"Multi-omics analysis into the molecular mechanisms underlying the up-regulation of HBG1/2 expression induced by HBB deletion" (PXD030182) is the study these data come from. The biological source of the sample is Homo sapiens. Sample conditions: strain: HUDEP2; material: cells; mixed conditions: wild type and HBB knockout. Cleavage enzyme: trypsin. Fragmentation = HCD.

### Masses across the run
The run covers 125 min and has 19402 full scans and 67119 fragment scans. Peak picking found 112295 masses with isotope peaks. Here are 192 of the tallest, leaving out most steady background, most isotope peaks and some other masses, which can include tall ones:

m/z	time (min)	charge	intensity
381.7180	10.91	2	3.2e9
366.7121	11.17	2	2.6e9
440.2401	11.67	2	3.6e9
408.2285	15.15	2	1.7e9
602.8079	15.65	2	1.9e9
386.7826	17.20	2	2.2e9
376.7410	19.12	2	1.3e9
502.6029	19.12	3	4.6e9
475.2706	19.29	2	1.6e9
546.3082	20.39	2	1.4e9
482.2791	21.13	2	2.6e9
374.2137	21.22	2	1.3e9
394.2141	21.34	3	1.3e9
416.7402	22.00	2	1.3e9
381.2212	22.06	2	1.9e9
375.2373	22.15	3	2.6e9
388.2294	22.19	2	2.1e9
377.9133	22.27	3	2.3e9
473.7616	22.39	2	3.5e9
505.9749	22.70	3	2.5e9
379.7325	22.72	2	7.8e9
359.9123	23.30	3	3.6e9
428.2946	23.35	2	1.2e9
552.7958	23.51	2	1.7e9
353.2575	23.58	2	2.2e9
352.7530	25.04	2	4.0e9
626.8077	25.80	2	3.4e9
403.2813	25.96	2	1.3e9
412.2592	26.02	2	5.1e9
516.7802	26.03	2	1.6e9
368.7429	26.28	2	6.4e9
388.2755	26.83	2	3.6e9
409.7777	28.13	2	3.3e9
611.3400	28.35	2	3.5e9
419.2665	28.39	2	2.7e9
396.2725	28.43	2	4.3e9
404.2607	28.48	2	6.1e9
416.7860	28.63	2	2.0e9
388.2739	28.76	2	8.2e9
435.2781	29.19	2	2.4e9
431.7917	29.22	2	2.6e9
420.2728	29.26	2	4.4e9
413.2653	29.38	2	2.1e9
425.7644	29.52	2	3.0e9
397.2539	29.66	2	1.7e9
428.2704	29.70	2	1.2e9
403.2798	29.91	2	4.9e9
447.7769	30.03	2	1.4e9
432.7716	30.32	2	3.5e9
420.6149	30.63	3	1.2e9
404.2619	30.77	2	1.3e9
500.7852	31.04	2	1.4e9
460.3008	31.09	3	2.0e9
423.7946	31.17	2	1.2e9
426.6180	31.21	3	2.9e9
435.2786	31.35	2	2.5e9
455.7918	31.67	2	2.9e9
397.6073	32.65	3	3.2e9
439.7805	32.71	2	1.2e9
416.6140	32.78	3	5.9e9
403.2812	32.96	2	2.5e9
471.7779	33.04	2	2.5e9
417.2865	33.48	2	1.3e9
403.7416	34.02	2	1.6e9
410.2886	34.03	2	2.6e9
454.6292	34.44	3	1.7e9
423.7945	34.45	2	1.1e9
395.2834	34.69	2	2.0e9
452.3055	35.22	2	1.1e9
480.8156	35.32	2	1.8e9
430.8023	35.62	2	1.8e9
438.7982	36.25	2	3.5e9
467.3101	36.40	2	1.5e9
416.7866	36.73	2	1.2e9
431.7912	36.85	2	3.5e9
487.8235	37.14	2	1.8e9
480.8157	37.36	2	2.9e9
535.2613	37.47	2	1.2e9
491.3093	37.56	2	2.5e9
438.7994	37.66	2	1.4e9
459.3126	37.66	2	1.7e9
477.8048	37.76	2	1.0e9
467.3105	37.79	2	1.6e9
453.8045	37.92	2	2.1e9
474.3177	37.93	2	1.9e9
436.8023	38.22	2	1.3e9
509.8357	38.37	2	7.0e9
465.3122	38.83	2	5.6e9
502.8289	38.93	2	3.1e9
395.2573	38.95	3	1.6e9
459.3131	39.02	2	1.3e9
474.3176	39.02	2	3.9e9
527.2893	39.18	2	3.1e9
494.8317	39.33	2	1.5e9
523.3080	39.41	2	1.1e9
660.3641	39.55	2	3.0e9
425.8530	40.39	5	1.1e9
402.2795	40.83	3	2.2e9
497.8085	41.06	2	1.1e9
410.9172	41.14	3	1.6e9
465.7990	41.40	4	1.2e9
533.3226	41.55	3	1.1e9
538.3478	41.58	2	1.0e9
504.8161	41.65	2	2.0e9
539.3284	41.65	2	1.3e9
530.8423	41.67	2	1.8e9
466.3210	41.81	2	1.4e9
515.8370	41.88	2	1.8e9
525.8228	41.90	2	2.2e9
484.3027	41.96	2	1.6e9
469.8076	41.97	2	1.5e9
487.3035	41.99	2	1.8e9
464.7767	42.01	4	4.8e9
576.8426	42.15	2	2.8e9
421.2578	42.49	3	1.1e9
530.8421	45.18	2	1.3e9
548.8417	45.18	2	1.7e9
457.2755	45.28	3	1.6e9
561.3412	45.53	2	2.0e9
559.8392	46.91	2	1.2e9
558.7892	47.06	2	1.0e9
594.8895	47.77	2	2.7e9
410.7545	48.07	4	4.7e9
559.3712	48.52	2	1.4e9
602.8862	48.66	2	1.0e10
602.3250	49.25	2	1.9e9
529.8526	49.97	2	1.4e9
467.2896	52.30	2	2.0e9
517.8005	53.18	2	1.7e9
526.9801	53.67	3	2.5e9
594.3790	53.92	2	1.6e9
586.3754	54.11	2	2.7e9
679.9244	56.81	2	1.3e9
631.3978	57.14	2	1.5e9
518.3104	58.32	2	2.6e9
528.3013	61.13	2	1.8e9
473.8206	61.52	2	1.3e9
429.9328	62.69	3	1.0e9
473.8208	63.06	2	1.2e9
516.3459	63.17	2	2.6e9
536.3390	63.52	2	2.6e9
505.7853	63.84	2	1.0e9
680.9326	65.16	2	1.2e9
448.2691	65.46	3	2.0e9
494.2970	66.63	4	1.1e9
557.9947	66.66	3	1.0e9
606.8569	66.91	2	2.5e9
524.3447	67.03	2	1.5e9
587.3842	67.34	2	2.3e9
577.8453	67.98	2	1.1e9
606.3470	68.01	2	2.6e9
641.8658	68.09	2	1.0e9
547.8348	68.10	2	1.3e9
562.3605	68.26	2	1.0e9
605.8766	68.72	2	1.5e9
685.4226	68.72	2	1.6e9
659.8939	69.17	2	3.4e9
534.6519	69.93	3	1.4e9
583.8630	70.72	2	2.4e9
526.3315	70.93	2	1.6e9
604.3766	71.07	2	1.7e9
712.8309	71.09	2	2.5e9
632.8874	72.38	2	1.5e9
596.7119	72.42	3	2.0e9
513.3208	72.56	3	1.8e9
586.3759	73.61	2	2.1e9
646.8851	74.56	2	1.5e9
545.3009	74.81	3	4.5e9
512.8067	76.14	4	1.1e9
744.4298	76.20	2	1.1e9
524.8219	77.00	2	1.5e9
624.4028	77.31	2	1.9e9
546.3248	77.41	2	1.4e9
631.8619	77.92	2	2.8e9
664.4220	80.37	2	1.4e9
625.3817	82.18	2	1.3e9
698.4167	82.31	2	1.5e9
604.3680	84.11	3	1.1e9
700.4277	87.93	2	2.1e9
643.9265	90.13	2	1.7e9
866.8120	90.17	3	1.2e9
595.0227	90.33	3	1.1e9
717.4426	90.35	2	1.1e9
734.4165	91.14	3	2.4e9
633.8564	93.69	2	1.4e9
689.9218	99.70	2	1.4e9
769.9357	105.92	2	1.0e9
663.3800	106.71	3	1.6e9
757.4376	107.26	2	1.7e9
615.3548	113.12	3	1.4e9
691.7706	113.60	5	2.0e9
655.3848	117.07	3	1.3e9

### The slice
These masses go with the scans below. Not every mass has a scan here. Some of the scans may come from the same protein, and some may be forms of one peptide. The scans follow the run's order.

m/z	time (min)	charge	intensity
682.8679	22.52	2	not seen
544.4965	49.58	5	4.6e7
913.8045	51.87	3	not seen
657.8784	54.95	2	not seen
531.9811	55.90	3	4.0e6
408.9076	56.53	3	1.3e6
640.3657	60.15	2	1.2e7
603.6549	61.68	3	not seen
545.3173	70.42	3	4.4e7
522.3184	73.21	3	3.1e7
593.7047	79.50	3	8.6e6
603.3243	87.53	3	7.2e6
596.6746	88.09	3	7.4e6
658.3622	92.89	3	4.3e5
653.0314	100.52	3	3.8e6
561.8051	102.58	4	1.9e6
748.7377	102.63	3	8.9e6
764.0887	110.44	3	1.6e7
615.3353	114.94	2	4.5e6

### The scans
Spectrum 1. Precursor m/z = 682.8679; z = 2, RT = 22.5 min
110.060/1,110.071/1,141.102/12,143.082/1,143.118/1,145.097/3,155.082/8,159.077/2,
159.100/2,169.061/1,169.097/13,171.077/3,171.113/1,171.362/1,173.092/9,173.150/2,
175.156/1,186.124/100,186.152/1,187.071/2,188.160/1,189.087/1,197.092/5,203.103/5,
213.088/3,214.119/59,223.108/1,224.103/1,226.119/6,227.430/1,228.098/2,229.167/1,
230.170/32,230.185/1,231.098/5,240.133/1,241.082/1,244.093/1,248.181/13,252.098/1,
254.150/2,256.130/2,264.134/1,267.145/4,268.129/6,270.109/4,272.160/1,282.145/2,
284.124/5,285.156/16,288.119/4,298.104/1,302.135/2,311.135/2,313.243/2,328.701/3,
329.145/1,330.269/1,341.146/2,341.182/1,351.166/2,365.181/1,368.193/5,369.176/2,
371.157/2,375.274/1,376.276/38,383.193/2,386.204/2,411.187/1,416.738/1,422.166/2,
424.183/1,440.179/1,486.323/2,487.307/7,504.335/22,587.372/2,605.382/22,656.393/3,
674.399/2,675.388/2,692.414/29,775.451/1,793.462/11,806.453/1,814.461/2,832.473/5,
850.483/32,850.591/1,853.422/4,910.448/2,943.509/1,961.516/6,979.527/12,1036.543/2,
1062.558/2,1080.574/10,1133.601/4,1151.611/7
Candidate: NVATEGTSTQK[TMT6plex]
Est. probability: 0.99
Alternatives: none found
Assignments: internal VA-CO 143.118, internal AT-CO 145.097, internal AT-H2O 155.082, internal GT 159.077, internal EG-H2O 169.061, internal TS-H2O 171.077, internal VA 171.113, internal AT 173.092, a2 186.124, internal EG 187.071, internal TS 189.087, b2-NH3 197.092, internal TE-CO 203.103, internal TE-H2O 213.088, b2 214.119, tag ion 230.170, internal TE 231.098, internal VAT-H2O 254.150, b3-H2O 267.145, b3-NH3 268.129, internal TEG-H2O 270.109, internal VAT 272.160, internal ATE-H2O 284.124, b3 285.156, internal TEG 288.119, internal ATE 302.135, b4-H2O 368.193, b4-NH3 369.176, y1 376.276, b4 386.204, y6-H2O++ 416.738, y2-H2O 486.323, y2-NH3 487.307, y2 504.335, y3-H2O 587.372, y3 605.382, y4-H2O 674.399, y4-NH3 675.388, y4 692.414, y5-H2O 775.451, y5 793.462, y6-H2O 832.473, y6 850.483, y7-H2O 961.516, y7 979.527, y8-H2O 1062.558, y8 1080.574, y9-H2O 1133.601, y9 1151.611

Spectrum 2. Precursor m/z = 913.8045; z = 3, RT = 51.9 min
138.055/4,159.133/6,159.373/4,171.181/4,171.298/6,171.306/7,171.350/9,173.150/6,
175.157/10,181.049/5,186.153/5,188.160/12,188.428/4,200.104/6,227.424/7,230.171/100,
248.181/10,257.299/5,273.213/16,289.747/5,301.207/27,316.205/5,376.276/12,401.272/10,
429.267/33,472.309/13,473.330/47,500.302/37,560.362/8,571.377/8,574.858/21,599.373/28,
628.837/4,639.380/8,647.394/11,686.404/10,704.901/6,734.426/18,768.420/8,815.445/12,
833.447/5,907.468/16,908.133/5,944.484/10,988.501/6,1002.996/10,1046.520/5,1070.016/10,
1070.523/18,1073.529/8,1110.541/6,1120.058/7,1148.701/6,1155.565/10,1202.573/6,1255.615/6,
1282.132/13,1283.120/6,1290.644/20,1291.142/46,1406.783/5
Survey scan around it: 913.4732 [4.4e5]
Candidate: [TMT6plex]-AQAVSEEEEEEEGK[TMT6plex]SSSPK[TMT6plex] at M+2
Est. probability: 0.99
Alternatives: none found
Assignments: internal QA 200.104, tag ion 230.171, a1 273.213, b1 301.207, y1 376.276, a2 401.272, b2 429.267, a3 472.309, y2 473.330, b3 500.302, y3 560.362, a4 571.377, y7++ 574.858, b4 599.373, y8++ 639.380, y4 647.394, b5 686.404, y5 734.426, y10++ 768.420, b6 815.445, prec-NH3+++ 907.468, b7 944.484, y15++ 1070.016, y15++ 13C 1070.523, b8 1073.529, y16-H2O++ 1110.541, y7 1148.701, b9 1202.573, y9 1406.783

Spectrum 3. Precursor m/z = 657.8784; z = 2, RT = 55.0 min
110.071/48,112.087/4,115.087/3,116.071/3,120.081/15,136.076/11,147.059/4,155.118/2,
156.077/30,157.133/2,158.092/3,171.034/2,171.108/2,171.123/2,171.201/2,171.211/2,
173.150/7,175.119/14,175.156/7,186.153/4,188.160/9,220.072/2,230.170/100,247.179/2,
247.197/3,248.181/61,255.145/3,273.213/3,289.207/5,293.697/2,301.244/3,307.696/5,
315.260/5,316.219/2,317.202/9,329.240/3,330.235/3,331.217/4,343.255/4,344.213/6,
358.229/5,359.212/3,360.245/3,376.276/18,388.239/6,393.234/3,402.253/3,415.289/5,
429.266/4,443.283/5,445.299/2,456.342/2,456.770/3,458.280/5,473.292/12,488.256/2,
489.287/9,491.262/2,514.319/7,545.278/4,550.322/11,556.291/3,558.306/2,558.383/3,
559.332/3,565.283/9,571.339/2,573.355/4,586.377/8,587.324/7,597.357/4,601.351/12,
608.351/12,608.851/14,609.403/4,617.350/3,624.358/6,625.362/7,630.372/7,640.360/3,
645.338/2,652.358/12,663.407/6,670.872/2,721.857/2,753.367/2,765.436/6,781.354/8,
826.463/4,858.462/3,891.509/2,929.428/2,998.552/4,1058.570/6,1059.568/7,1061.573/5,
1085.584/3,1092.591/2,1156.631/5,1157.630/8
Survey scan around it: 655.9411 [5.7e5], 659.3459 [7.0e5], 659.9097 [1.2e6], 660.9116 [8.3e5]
Candidate: [+229.1629]-SATYIC[+71.0371]K[+229.1629]
Est. probability: 0.90
Alternatives: none found
Assignments: immonium Y 136.076, tag ion 230.170, a1 289.207, b1 317.202, a2 360.245, y1 376.276, b2 388.239, b3 489.287, y6-NH3++ 491.262, y2 550.322, y3 663.407, b5 765.436, y4 826.463, y6 998.552

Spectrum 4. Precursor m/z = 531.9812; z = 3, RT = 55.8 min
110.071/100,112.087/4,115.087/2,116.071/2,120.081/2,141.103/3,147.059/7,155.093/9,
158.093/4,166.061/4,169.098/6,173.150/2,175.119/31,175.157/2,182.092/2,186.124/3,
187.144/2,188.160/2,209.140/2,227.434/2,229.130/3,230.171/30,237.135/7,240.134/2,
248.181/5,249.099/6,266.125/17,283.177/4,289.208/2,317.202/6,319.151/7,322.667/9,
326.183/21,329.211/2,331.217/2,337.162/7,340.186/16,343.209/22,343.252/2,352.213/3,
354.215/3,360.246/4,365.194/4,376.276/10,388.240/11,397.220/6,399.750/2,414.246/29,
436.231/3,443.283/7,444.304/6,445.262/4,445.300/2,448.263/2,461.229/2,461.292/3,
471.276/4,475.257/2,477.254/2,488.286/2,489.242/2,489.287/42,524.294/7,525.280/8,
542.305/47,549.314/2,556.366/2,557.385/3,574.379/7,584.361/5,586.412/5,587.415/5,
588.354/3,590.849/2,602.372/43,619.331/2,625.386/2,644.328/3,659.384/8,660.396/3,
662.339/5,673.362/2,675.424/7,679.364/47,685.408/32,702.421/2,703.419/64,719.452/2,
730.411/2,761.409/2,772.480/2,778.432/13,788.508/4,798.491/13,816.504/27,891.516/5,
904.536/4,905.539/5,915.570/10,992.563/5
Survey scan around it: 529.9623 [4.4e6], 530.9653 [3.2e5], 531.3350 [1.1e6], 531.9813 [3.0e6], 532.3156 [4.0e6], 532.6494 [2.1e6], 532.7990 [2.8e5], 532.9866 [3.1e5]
Candidate: [TMT6plex]-SATLTLVHQAPAR
Est. probability: 0.99
Alternatives: none found
Assignments: immonium H 110.071, immonium R-NH3 112.087, internal AP-CO 141.103, y1-NH3 158.093, internal AP 169.098, y1 175.119, internal VH-CO 209.140, y2-NH3 229.130, tag ion 230.171, internal VH 237.135, internal APA 240.134, internal HQ 266.125, a1 289.208, b1 317.202, y3-NH3 326.183, internal HQA 337.162, y6++ 340.186, y3 343.209, a2 360.246, internal VHQ 365.194, b2 388.240, y4-NH3 397.220, y4 414.246, internal VHQA 436.231, a3 461.292, b3-H2O 471.276, b3 489.287, y5-NH3 525.280, y5 542.305, a4 574.379, b4-H2O 584.361, b9++ 590.849, b4 602.372, y6-NH3 662.339, a5 675.424, y6 679.364, b5-H2O 685.408, b5 703.419, y7-NH3 761.409, y7 778.432, a6 788.508, b6-H2O 798.491, b6 816.504, y8 891.516, b7 915.570, y9 992.563

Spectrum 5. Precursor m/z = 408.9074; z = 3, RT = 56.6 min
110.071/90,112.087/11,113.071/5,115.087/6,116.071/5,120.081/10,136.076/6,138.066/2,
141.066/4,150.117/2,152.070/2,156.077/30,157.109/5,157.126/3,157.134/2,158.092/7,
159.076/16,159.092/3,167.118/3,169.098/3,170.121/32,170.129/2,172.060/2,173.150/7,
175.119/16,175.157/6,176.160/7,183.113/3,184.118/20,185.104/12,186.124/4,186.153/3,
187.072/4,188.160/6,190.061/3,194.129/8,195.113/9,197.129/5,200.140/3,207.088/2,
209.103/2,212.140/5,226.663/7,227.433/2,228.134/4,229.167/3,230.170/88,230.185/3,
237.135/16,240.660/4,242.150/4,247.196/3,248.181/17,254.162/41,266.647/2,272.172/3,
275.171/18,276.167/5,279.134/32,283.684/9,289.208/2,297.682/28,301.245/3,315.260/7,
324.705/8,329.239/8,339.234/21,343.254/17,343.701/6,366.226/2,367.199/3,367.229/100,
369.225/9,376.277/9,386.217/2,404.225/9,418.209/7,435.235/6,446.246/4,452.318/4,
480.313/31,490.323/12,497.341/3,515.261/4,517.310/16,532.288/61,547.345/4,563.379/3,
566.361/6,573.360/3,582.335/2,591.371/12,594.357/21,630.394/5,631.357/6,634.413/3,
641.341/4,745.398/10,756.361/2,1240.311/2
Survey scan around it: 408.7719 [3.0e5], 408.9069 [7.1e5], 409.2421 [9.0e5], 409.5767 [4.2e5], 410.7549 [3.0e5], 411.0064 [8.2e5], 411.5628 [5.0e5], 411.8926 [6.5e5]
Candidate: [TMT6plex]-HLNVPRPY
Est. probability: 0.98
Alternatives: none found
Assignments: immonium H 110.071, immonium R-NH3 112.087, immonium Y 136.076, b1++ 184.118, internal VP 197.129, internal LN-CO 200.140, internal LN 228.134, tag ion 230.170, b2++ 240.660, internal PR 254.162, y4++ 266.647, y2 279.134, b3++ 297.682, a1 339.234, b1 367.229, y3-NH3 418.209, y3 435.235, a2 452.318, b2 480.313, y4-NH3 515.261, y4 532.288, a3 566.361, b3 594.357, y5 631.357, y6 745.398

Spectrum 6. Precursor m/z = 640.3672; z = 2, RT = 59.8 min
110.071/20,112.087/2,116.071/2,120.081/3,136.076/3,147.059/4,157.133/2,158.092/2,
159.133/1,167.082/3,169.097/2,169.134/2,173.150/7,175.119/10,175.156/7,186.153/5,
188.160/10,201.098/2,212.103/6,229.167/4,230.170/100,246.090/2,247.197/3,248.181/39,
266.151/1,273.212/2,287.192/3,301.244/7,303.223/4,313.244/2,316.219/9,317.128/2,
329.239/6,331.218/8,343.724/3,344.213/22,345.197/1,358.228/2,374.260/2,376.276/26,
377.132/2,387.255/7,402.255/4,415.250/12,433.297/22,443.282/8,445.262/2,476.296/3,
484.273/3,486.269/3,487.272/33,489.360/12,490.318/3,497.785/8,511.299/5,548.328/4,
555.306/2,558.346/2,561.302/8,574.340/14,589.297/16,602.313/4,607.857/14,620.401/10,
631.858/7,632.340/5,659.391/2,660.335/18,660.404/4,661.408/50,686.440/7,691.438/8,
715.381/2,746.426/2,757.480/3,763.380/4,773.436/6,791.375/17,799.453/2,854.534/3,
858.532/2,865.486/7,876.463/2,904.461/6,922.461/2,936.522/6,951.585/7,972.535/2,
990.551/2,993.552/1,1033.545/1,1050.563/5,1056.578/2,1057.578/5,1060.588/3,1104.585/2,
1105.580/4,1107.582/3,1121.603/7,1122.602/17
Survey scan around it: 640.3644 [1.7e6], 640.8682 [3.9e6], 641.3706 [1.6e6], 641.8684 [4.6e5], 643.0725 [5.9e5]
Candidate: [+229.1629]-NAC[+71.0371]AMLK[+229.1629]
Est. probability: 0.90
Alternatives: none found
Assignments: tag ion 230.170, a1 316.219, internal AC[+71.0371]A 317.128, b1 344.213, y1 376.276, internal C[+71.0371]AM 377.132, a2 387.255, b2 415.250, y2 489.360, a3 561.302, b3 589.297, y3 620.401, prec-NH3++ 631.858, a4 632.340, b4 660.335, y4 691.438, a5 763.380, b5 791.375, y5 865.486, a6 876.463, b6 904.461, y6 936.522

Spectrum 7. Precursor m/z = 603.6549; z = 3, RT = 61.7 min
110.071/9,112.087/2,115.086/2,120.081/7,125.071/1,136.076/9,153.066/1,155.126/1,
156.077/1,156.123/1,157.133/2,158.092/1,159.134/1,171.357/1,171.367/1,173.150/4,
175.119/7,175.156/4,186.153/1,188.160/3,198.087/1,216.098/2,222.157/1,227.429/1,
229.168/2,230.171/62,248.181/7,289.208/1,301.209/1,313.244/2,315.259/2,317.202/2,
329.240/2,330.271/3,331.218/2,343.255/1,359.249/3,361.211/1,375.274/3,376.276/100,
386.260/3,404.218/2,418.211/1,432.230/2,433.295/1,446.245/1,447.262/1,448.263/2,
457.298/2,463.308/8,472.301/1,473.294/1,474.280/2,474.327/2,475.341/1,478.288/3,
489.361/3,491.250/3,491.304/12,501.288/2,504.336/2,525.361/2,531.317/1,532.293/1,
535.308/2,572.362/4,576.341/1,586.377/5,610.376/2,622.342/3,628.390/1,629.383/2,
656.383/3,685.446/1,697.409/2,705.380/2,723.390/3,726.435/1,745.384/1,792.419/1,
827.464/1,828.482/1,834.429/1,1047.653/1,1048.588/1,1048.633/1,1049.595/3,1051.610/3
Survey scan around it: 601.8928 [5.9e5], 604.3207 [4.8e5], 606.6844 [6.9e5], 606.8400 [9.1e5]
Candidate: [TMT6plex]-TFGSTSQSSSFSK[TMT6plex]
Est. probability: 0.99
Alternatives: none found
Assignments: immonium F 120.081, tag ion 230.171, b1 331.218, y1-NH3 359.249, y1 376.276, y2 463.308, b2 478.288, b3 535.308, y3 610.376, b4 622.342, y4 697.409, b5-H2O 705.380, b5 723.390

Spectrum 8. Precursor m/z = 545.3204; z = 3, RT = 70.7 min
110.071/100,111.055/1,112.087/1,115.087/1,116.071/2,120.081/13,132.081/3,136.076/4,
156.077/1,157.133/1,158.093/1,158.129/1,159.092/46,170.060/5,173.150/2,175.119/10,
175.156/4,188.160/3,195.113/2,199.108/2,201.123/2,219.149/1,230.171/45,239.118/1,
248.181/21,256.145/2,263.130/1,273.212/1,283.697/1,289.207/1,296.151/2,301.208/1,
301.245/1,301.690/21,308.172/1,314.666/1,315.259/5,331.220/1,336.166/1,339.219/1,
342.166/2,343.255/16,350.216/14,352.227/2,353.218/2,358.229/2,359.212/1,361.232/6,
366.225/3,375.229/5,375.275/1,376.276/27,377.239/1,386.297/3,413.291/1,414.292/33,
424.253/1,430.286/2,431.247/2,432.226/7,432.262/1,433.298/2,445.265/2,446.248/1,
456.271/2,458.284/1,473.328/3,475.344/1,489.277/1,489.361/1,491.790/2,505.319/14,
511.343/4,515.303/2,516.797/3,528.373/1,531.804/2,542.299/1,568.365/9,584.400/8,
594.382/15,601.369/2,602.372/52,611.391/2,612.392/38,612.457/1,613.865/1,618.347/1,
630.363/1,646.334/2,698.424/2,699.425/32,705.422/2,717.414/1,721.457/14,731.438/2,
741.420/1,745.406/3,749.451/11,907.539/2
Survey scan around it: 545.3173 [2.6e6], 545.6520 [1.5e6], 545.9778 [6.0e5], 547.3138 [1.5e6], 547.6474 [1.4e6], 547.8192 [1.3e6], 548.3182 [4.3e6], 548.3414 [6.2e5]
Candidate: [TMT6plex]-LAPTHWPPEK[TMT6plex]
Est. probability: 0.99
Alternatives: none found
Assignments: immonium H 110.071, immonium W 159.092, internal PP 195.113, internal PT 199.108, tag ion 230.171, y3++ 301.690, a1 315.259, internal PTH 336.166, b1 343.255, y4++ 350.216, b5-H2O++ 366.225, b5++ 375.229, y1 376.276, a2 386.297, b2 414.292, y2 505.319, b3 511.343, b7++ 516.797, a4 584.400, b4-H2O 594.382, y3 602.372, b4 612.392, y4 699.425, a5 721.457, b5-H2O 731.438, b5 749.451

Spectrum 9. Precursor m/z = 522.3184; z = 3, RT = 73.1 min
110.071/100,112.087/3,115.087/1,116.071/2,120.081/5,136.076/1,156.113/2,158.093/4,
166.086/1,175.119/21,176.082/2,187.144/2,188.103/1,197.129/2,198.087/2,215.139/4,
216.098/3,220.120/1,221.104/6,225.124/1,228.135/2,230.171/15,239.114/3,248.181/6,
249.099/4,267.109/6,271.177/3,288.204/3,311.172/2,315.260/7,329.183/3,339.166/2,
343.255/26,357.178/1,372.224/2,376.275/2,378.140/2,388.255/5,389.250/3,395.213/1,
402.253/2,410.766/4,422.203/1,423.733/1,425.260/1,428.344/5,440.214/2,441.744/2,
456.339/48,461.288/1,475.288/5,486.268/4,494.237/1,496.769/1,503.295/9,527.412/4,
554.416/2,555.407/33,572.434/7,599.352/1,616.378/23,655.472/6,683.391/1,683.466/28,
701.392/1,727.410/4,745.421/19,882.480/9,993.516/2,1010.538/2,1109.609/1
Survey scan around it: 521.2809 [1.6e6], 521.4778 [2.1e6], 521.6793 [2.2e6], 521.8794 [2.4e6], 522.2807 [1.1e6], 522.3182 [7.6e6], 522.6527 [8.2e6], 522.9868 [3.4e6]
Candidate: [TMT6plex]-LLVQHEINTLR
Est. probability: 0.99
Alternatives: none found
Assignments: immonium H 110.071, immonium R-NH3 112.087, y1-NH3 158.093, y1 175.119, internal TL-CO 187.144, internal NT-CO 188.103, internal TL-H2O 197.129, internal NT-H2O 198.087, internal TL 215.139, internal NT 216.098, internal VQ 228.135, tag ion 230.171, internal HE-CO 239.114, internal HE-H2O 249.099, internal HE 267.109, y2-NH3 271.177, y2 288.204, internal INT-H2O 311.172, a1 315.260, internal INT 329.183, internal EIN-H2O 339.166, b1 343.255, internal EIN 357.178, y3-NH3 372.224, y3 389.250, b5-NH3++ 402.253, b5++ 410.766, a2 428.344, y7++ 441.744, b2 456.339, b6++ 475.288, y4-NH3 486.268, internal VQHE 494.237, y8-H2O++ 496.769, y4 503.295, a3 527.412, b3 555.407, y5-NH3 599.352, y5 616.378, a4 655.472, b4 683.466, y6-H2O 727.410, y6 745.421, y7 882.480, y8-NH3 993.516, y8 1010.538, y9 1109.609

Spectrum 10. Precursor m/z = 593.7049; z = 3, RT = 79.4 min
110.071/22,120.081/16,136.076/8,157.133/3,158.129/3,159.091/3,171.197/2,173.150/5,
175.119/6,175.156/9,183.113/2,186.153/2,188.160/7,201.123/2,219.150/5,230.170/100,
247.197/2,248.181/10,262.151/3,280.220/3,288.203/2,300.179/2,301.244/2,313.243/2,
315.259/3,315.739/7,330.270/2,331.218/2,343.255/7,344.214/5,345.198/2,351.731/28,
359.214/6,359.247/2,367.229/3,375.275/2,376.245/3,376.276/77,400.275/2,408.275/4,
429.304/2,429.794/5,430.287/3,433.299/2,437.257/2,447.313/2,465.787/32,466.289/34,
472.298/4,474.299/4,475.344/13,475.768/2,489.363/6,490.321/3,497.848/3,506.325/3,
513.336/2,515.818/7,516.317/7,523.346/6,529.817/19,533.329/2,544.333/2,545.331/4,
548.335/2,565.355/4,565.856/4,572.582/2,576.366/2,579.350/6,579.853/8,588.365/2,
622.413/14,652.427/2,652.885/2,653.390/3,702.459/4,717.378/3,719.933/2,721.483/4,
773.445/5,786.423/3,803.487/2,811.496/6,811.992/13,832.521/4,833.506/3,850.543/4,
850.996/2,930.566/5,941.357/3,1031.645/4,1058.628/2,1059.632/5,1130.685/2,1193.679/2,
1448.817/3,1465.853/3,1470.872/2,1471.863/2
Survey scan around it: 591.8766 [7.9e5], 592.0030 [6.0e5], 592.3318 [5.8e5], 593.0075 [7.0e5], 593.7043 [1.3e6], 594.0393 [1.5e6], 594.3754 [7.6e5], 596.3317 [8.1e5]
Candidate: [TMT6plex]-K[TMT6plex]DIDQVFVK[TMT6plex]
Est. probability: 0.99
Alternatives: none found
Assignments: immonium F 120.081, tag ion 230.170, b2++ 351.731, y1-NH3 359.247, y1 376.276, b3++ 408.275, b4++ 465.787, b4++ 13C 466.289, y2 475.344, b5++ 529.817, b6++ 579.350, b6++ 13C 579.853, y3 622.413, b7++ 652.885, b7++ 13C 653.390, b2 702.459, y4 721.483, y5-NH3 832.521, b4 930.566, b5 1058.628, y7-H2O 1059.632

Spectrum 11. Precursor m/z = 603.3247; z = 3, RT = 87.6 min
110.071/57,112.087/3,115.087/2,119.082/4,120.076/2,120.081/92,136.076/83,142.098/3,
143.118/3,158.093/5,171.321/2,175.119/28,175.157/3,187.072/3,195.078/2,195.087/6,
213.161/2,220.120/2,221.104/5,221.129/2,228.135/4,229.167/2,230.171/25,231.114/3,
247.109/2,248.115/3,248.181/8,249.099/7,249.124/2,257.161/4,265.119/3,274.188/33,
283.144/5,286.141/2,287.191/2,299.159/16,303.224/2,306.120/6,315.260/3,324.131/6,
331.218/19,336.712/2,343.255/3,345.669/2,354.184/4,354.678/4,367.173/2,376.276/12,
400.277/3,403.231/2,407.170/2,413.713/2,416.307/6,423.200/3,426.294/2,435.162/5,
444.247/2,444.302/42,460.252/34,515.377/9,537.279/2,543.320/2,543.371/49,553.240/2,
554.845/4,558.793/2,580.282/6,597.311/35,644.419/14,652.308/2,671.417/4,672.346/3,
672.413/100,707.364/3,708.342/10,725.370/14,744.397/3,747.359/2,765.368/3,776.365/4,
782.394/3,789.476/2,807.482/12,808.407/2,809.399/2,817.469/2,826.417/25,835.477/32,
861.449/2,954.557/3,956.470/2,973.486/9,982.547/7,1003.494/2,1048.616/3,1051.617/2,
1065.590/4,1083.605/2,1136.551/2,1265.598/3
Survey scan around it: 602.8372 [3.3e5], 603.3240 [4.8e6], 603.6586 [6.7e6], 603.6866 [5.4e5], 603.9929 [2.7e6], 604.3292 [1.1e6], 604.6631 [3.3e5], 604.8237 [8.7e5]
Candidate: [TMT6plex]-TLVEYFTQHGEVR
Est. probability: 0.99
Alternatives: none found
Assignments: immonium H 110.071, immonium R-NH3 112.087, immonium F 120.081, immonium Y 136.076, y1-NH3 158.093, y1 175.119, internal GE 187.072, internal HG 195.087, internal LV 213.161, internal FT-CO 221.129, tag ion 230.171, internal FT-H2O 231.114, internal FT 249.124, y2-NH3 257.161, y2 274.188, internal GEV 286.141, y5++ 299.159, a1 303.224, internal HGE-H2O 306.120, internal HGE 324.131, b1 331.218, y6-H2O++ 354.184, y6-NH3++ 354.678, internal TQH 367.173, y3 403.231, y7++ 413.713, a2 416.307, internal HGEV 423.200, b2-H2O 426.294, b2 444.302, y4 460.252, a3 515.377, b3 543.371, y5-NH3 580.282, y5 597.311, a4 644.419, b4 672.413, y6-H2O 707.364, y6-NH3 708.342, y6 725.370, a5 807.482, y7-H2O 808.407, b5-H2O 817.469, y7 826.417, b5 835.477, a6 954.557, y8 973.486, b6 982.547, b7-H2O 1065.590, y9 1136.551, y10 1265.598

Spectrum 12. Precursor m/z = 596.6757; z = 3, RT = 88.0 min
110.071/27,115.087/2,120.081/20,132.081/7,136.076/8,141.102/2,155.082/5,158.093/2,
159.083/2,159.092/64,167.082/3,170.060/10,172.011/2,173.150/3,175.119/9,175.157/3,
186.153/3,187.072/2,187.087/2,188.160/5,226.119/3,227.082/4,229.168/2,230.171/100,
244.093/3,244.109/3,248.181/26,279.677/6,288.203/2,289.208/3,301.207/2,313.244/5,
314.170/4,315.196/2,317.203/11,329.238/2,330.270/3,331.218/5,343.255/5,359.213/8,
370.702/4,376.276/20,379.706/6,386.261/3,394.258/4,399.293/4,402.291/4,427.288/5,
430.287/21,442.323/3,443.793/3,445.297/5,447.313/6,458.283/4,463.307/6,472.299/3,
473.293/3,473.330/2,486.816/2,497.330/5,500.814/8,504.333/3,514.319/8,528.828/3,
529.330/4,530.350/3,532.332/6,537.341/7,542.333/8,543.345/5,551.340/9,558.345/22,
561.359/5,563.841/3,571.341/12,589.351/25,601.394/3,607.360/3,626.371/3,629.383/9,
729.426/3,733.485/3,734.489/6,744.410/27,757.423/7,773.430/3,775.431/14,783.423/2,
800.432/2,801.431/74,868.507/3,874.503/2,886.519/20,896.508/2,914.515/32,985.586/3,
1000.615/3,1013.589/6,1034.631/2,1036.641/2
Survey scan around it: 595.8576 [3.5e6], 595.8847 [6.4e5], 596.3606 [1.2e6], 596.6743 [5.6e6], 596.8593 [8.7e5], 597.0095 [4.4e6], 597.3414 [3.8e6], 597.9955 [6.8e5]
Candidate: [TMT6plex]-SIQADGLVWGS[Dehydrated]SK[TMT6plex]
Est. probability: 0.45
Alternatives: [TMT6plex]-SIQADGLVWGSS[Dehydrated]K[TMT6plex] (0.45)
The fragments leave the site open.
Assignments under the best match: immonium W 159.092, internal AD 187.072, tag ion 230.171, internal ADG 244.093, internal WG 244.109, a1 289.208, b1 317.203, y1 376.276, y5-NH3++ 379.706, a2 402.291, b2 430.287, y2-H2O 445.297, y2 463.307, y3-H2O 514.319, a3 530.350, y3 532.332, b3 558.345, y4-H2O 571.341, y4 589.351, b4 629.383, b5 744.410, y5-H2O 757.423, y5 775.431, b6-H2O 783.423, b6 801.431, y6 874.503, a7 886.519, b7-H2O 896.508, b7 914.515, a8 985.586, b8 1013.589

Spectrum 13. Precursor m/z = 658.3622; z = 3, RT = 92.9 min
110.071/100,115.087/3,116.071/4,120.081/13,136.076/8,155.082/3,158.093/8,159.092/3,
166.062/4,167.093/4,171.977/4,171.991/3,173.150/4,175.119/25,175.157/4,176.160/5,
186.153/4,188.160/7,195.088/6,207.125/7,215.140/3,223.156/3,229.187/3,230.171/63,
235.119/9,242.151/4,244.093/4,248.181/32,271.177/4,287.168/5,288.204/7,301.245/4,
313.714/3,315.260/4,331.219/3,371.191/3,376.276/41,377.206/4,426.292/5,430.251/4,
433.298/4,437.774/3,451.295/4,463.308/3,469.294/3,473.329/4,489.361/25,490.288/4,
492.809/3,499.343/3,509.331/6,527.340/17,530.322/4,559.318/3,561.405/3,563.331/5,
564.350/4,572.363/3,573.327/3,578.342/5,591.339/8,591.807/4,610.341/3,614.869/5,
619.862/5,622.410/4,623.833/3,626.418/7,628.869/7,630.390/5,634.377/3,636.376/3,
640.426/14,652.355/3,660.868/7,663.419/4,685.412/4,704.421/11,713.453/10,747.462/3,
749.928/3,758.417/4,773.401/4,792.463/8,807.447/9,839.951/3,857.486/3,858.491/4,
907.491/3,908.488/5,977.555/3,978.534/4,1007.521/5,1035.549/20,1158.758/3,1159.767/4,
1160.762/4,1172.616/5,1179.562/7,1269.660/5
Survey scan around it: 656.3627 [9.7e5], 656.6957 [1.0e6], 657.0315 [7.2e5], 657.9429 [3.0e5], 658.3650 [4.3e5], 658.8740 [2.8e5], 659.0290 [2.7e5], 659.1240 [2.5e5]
Candidate: [TMT6plex]-M[Oxidation]LTLPHGADEVYILR
Est. probability: 0.99
Alternatives: none found
Assignments: immonium H 110.071, immonium Y 136.076, y1-NH3 158.093, y1 175.119, tag ion 230.171, internal GAD 244.093, y2-NH3 271.177, y2 288.204, b1 377.206, b2-CH4SO 426.292, b2 490.288, b3-CH4SO 527.340, y4 564.350, b3-H2O 573.327, b3 591.339, b4-CH4SO 640.426, prec-H2O+++ 652.355, y5 663.419, b4 704.421, y6 792.463, y7 907.491, b7-H2O 977.555, y8 978.534, y9 1035.549, y10 1172.616, y11 1269.660

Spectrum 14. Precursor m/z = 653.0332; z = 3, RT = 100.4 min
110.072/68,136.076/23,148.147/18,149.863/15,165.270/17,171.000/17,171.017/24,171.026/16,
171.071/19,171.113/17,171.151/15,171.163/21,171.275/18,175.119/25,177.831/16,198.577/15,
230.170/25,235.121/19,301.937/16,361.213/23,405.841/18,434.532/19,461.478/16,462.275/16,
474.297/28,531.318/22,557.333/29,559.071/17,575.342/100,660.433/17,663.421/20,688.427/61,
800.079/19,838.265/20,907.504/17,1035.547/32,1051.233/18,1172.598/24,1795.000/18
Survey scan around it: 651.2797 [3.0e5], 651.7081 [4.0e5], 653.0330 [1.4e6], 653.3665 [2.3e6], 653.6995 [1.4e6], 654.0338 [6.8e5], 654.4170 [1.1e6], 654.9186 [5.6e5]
Relative to scan 13, the neutral mass is about 15.99 Da lighter. Recurring here: scan 13's y1, y5, y7, y9 and y10. Moved by the same mass: scan 13's b1 to 361.213, b2 to 474.297, b3 to 575.342, b4 to 688.427.
Candidate: [TMT6plex]-MLTLPHGADEVYILR
Est. probability: 0.99
Alternatives: none found
Assignments: immonium H 110.072, immonium Y 136.076, y1 175.119, tag ion 230.170, internal PH 235.121, b1 361.213, b2 474.297, b3-H2O 557.333, b3 575.342, a4 660.433, y5 663.421, b4 688.427, y7 907.504, y9 1035.547, y10 1172.598

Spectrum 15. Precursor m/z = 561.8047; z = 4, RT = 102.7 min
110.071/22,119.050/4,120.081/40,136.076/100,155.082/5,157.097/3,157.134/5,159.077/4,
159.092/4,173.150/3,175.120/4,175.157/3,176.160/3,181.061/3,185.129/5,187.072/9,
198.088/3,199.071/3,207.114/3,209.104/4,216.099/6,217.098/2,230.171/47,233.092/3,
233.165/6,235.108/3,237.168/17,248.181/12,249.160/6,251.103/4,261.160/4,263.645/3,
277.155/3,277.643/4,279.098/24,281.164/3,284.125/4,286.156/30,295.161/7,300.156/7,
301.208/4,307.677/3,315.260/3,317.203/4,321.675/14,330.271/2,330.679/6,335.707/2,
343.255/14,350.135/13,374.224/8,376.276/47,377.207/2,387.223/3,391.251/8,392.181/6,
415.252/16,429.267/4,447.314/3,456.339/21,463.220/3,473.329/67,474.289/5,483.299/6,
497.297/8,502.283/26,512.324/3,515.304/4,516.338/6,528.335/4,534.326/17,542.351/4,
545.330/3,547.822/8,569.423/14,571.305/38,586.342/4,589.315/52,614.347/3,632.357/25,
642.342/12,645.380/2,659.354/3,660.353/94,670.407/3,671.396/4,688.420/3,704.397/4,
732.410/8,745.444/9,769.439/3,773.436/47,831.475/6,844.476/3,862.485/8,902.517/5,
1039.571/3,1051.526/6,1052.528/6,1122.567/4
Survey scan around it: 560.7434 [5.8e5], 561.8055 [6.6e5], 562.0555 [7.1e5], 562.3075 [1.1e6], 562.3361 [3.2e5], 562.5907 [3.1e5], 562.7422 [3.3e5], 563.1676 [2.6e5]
Candidate: [TMT6plex]-SGQSALYDALFSSQSPK[TMT6plex]
Est. probability: 0.99
Alternatives: none found
Assignments: immonium F 120.081, immonium Y 136.076, internal AL-CO 157.134, internal SA 159.077, internal AL 185.129, internal DA 187.072, internal QS-H2O 198.088, internal FS-CO 207.114, internal QS 216.099, internal FS-H2O 217.098, tag ion 230.171, internal LF-CO 233.165, internal FS 235.108, y2++ 237.168, internal LY-CO 249.160, internal YD-CO 251.103, internal LF 261.160, internal LY 277.155, internal YD 279.098, internal DAL 300.156, b1 317.203, y4-H2O++ 335.707, internal YDA 350.135, b2 374.224, y1 376.276, internal LYD 392.181, internal ALYD 463.220, y2 473.329, a3 474.289, b3 502.283, y3-H2O 542.351, b4-H2O 571.305, b4 589.315, a5 632.357, b5-H2O 642.342, b5 660.353, y4-H2O 670.407, y4-NH3 671.396, y4 688.420, a6 745.444, b6 773.436, y6-H2O 844.476, y6 862.485, b8 1051.526, b8 13C 1052.528, b9 1122.567

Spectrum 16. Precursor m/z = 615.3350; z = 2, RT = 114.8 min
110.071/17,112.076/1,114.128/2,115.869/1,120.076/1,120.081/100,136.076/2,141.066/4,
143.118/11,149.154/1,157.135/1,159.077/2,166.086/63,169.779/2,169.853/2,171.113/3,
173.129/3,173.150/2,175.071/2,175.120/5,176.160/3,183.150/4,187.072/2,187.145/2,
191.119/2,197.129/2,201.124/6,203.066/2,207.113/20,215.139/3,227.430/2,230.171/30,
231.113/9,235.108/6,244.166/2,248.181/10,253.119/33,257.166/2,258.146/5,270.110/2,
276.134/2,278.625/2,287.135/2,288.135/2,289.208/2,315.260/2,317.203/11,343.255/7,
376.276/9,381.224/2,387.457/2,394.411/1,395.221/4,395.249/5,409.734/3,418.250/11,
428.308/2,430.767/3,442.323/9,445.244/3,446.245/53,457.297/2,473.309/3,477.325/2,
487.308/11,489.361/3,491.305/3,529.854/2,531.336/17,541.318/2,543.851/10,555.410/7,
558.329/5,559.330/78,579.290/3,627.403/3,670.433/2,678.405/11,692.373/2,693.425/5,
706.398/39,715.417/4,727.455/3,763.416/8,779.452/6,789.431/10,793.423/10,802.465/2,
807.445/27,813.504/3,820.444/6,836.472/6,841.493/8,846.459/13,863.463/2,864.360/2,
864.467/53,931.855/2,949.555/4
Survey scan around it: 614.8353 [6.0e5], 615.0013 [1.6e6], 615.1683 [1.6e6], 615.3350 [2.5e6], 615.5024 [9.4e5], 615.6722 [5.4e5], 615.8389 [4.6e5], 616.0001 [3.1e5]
Candidate: [TMT6plex]-SELFTGISF
Est. probability: 0.99
Alternatives: none found
Assignments: immonium F 120.081, internal TG-H2O 141.066, internal GI-CO 143.118, internal TG 159.077, y1 166.086, internal GI 171.113, internal IS-CO 173.129, internal IS 201.124, tag ion 230.171, y2-H2O 235.108, y2 253.119, internal GIS 258.146, a1 289.208, b1 317.203, a2 418.250, b2 446.245, a3 531.336, b3-H2O 541.318, b3 559.330, a4 678.405, b4 706.398, a5 779.452, b5-H2O 789.431, b5 807.445, a6 836.472, b6-H2O 846.459, b6 864.467

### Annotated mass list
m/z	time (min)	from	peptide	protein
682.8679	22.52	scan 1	NVATEGTSTQK[TMT6plex]	DDX24
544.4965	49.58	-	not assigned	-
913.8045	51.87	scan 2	[TMT6plex]-AQAVSEEEEEEEGK[TMT6plex]SSSPK[TMT6plex] at M+2	DDX24
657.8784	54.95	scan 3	[+229.1629]-SATYIC[+71.0371]K[+229.1629]	ZNF644
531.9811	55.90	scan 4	[TMT6plex]-SATLTLVHQAPAR	DDX24
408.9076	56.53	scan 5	[TMT6plex]-HLNVPRPY	ZNF644
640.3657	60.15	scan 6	[+229.1629]-NAC[+71.0371]AMLK[+229.1629]	POFUT1
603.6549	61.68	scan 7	[TMT6plex]-TFGSTSQSSSFSK[TMT6plex]	ZNF644
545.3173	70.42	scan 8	[TMT6plex]-LAPTHWPPEK[TMT6plex]	POFUT1
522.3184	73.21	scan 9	[TMT6plex]-LLVQHEINTLR	RANBP2 (or a close relative)
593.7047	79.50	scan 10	[TMT6plex]-K[TMT6plex]DIDQVFVK[TMT6plex]	IGHMBP2
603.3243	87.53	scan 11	[TMT6plex]-TLVEYFTQHGEVR	IGHMBP2
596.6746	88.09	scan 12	[TMT6plex]-SIQADGLVWGS[Dehydrated]SK[TMT6plex] (site uncertain)	EEF1B2
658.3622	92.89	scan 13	[TMT6plex]-M[Oxidation]LTLPHGADEVYILR	ZNF644
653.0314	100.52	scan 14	[TMT6plex]-MLTLPHGADEVYILR	ZNF644
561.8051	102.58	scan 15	[TMT6plex]-SGQSALYDALFSSQSPK[TMT6plex]	RANBP2 (or a close relative)
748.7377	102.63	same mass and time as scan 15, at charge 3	[TMT6plex]-SGQSALYDALFSSQSPK[TMT6plex]	RANBP2 (or a close relative)
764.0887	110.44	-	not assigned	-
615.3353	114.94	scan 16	[TMT6plex]-SELFTGISF	POFUT1

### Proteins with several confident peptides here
- Scans 1, 2 and 4: 3 peptides of ATP-dependent RNA helicase DDX24 (DDX24, Q9GZR7). These scans cover residues 78-96, 106-116 and 507-519 of its 859 residues.
- Scans 3, 5, 7, 13 and 14: 4 peptides of Zinc finger protein 644 (ZNF644, Q9H582). These scans cover residues 441-448, 583-589, 664-676 and 1248-1262 of its 1327 residues.
- Scans 6, 8 and 16: 3 peptides of GDP-fucose protein O-fucosyltransferase 1 (POFUT1, Q9H488). These scans cover residues 112-121, 162-170 and 247-253 of its 388 residues.
- Scans 9 and 15: 2 peptides of E3 SUMO-protein ligase RanBP2 (RANBP2, P49792). These scans cover residues 380-396 and 553-563 of its 3224 residues. Each could also come from a close relative.
- Scans 10 and 11: 2 peptides of DNA-binding protein SMUBP-2 (IGHMBP2, P38935). These scans cover residues 298-306 and 625-637 of its 993 residues.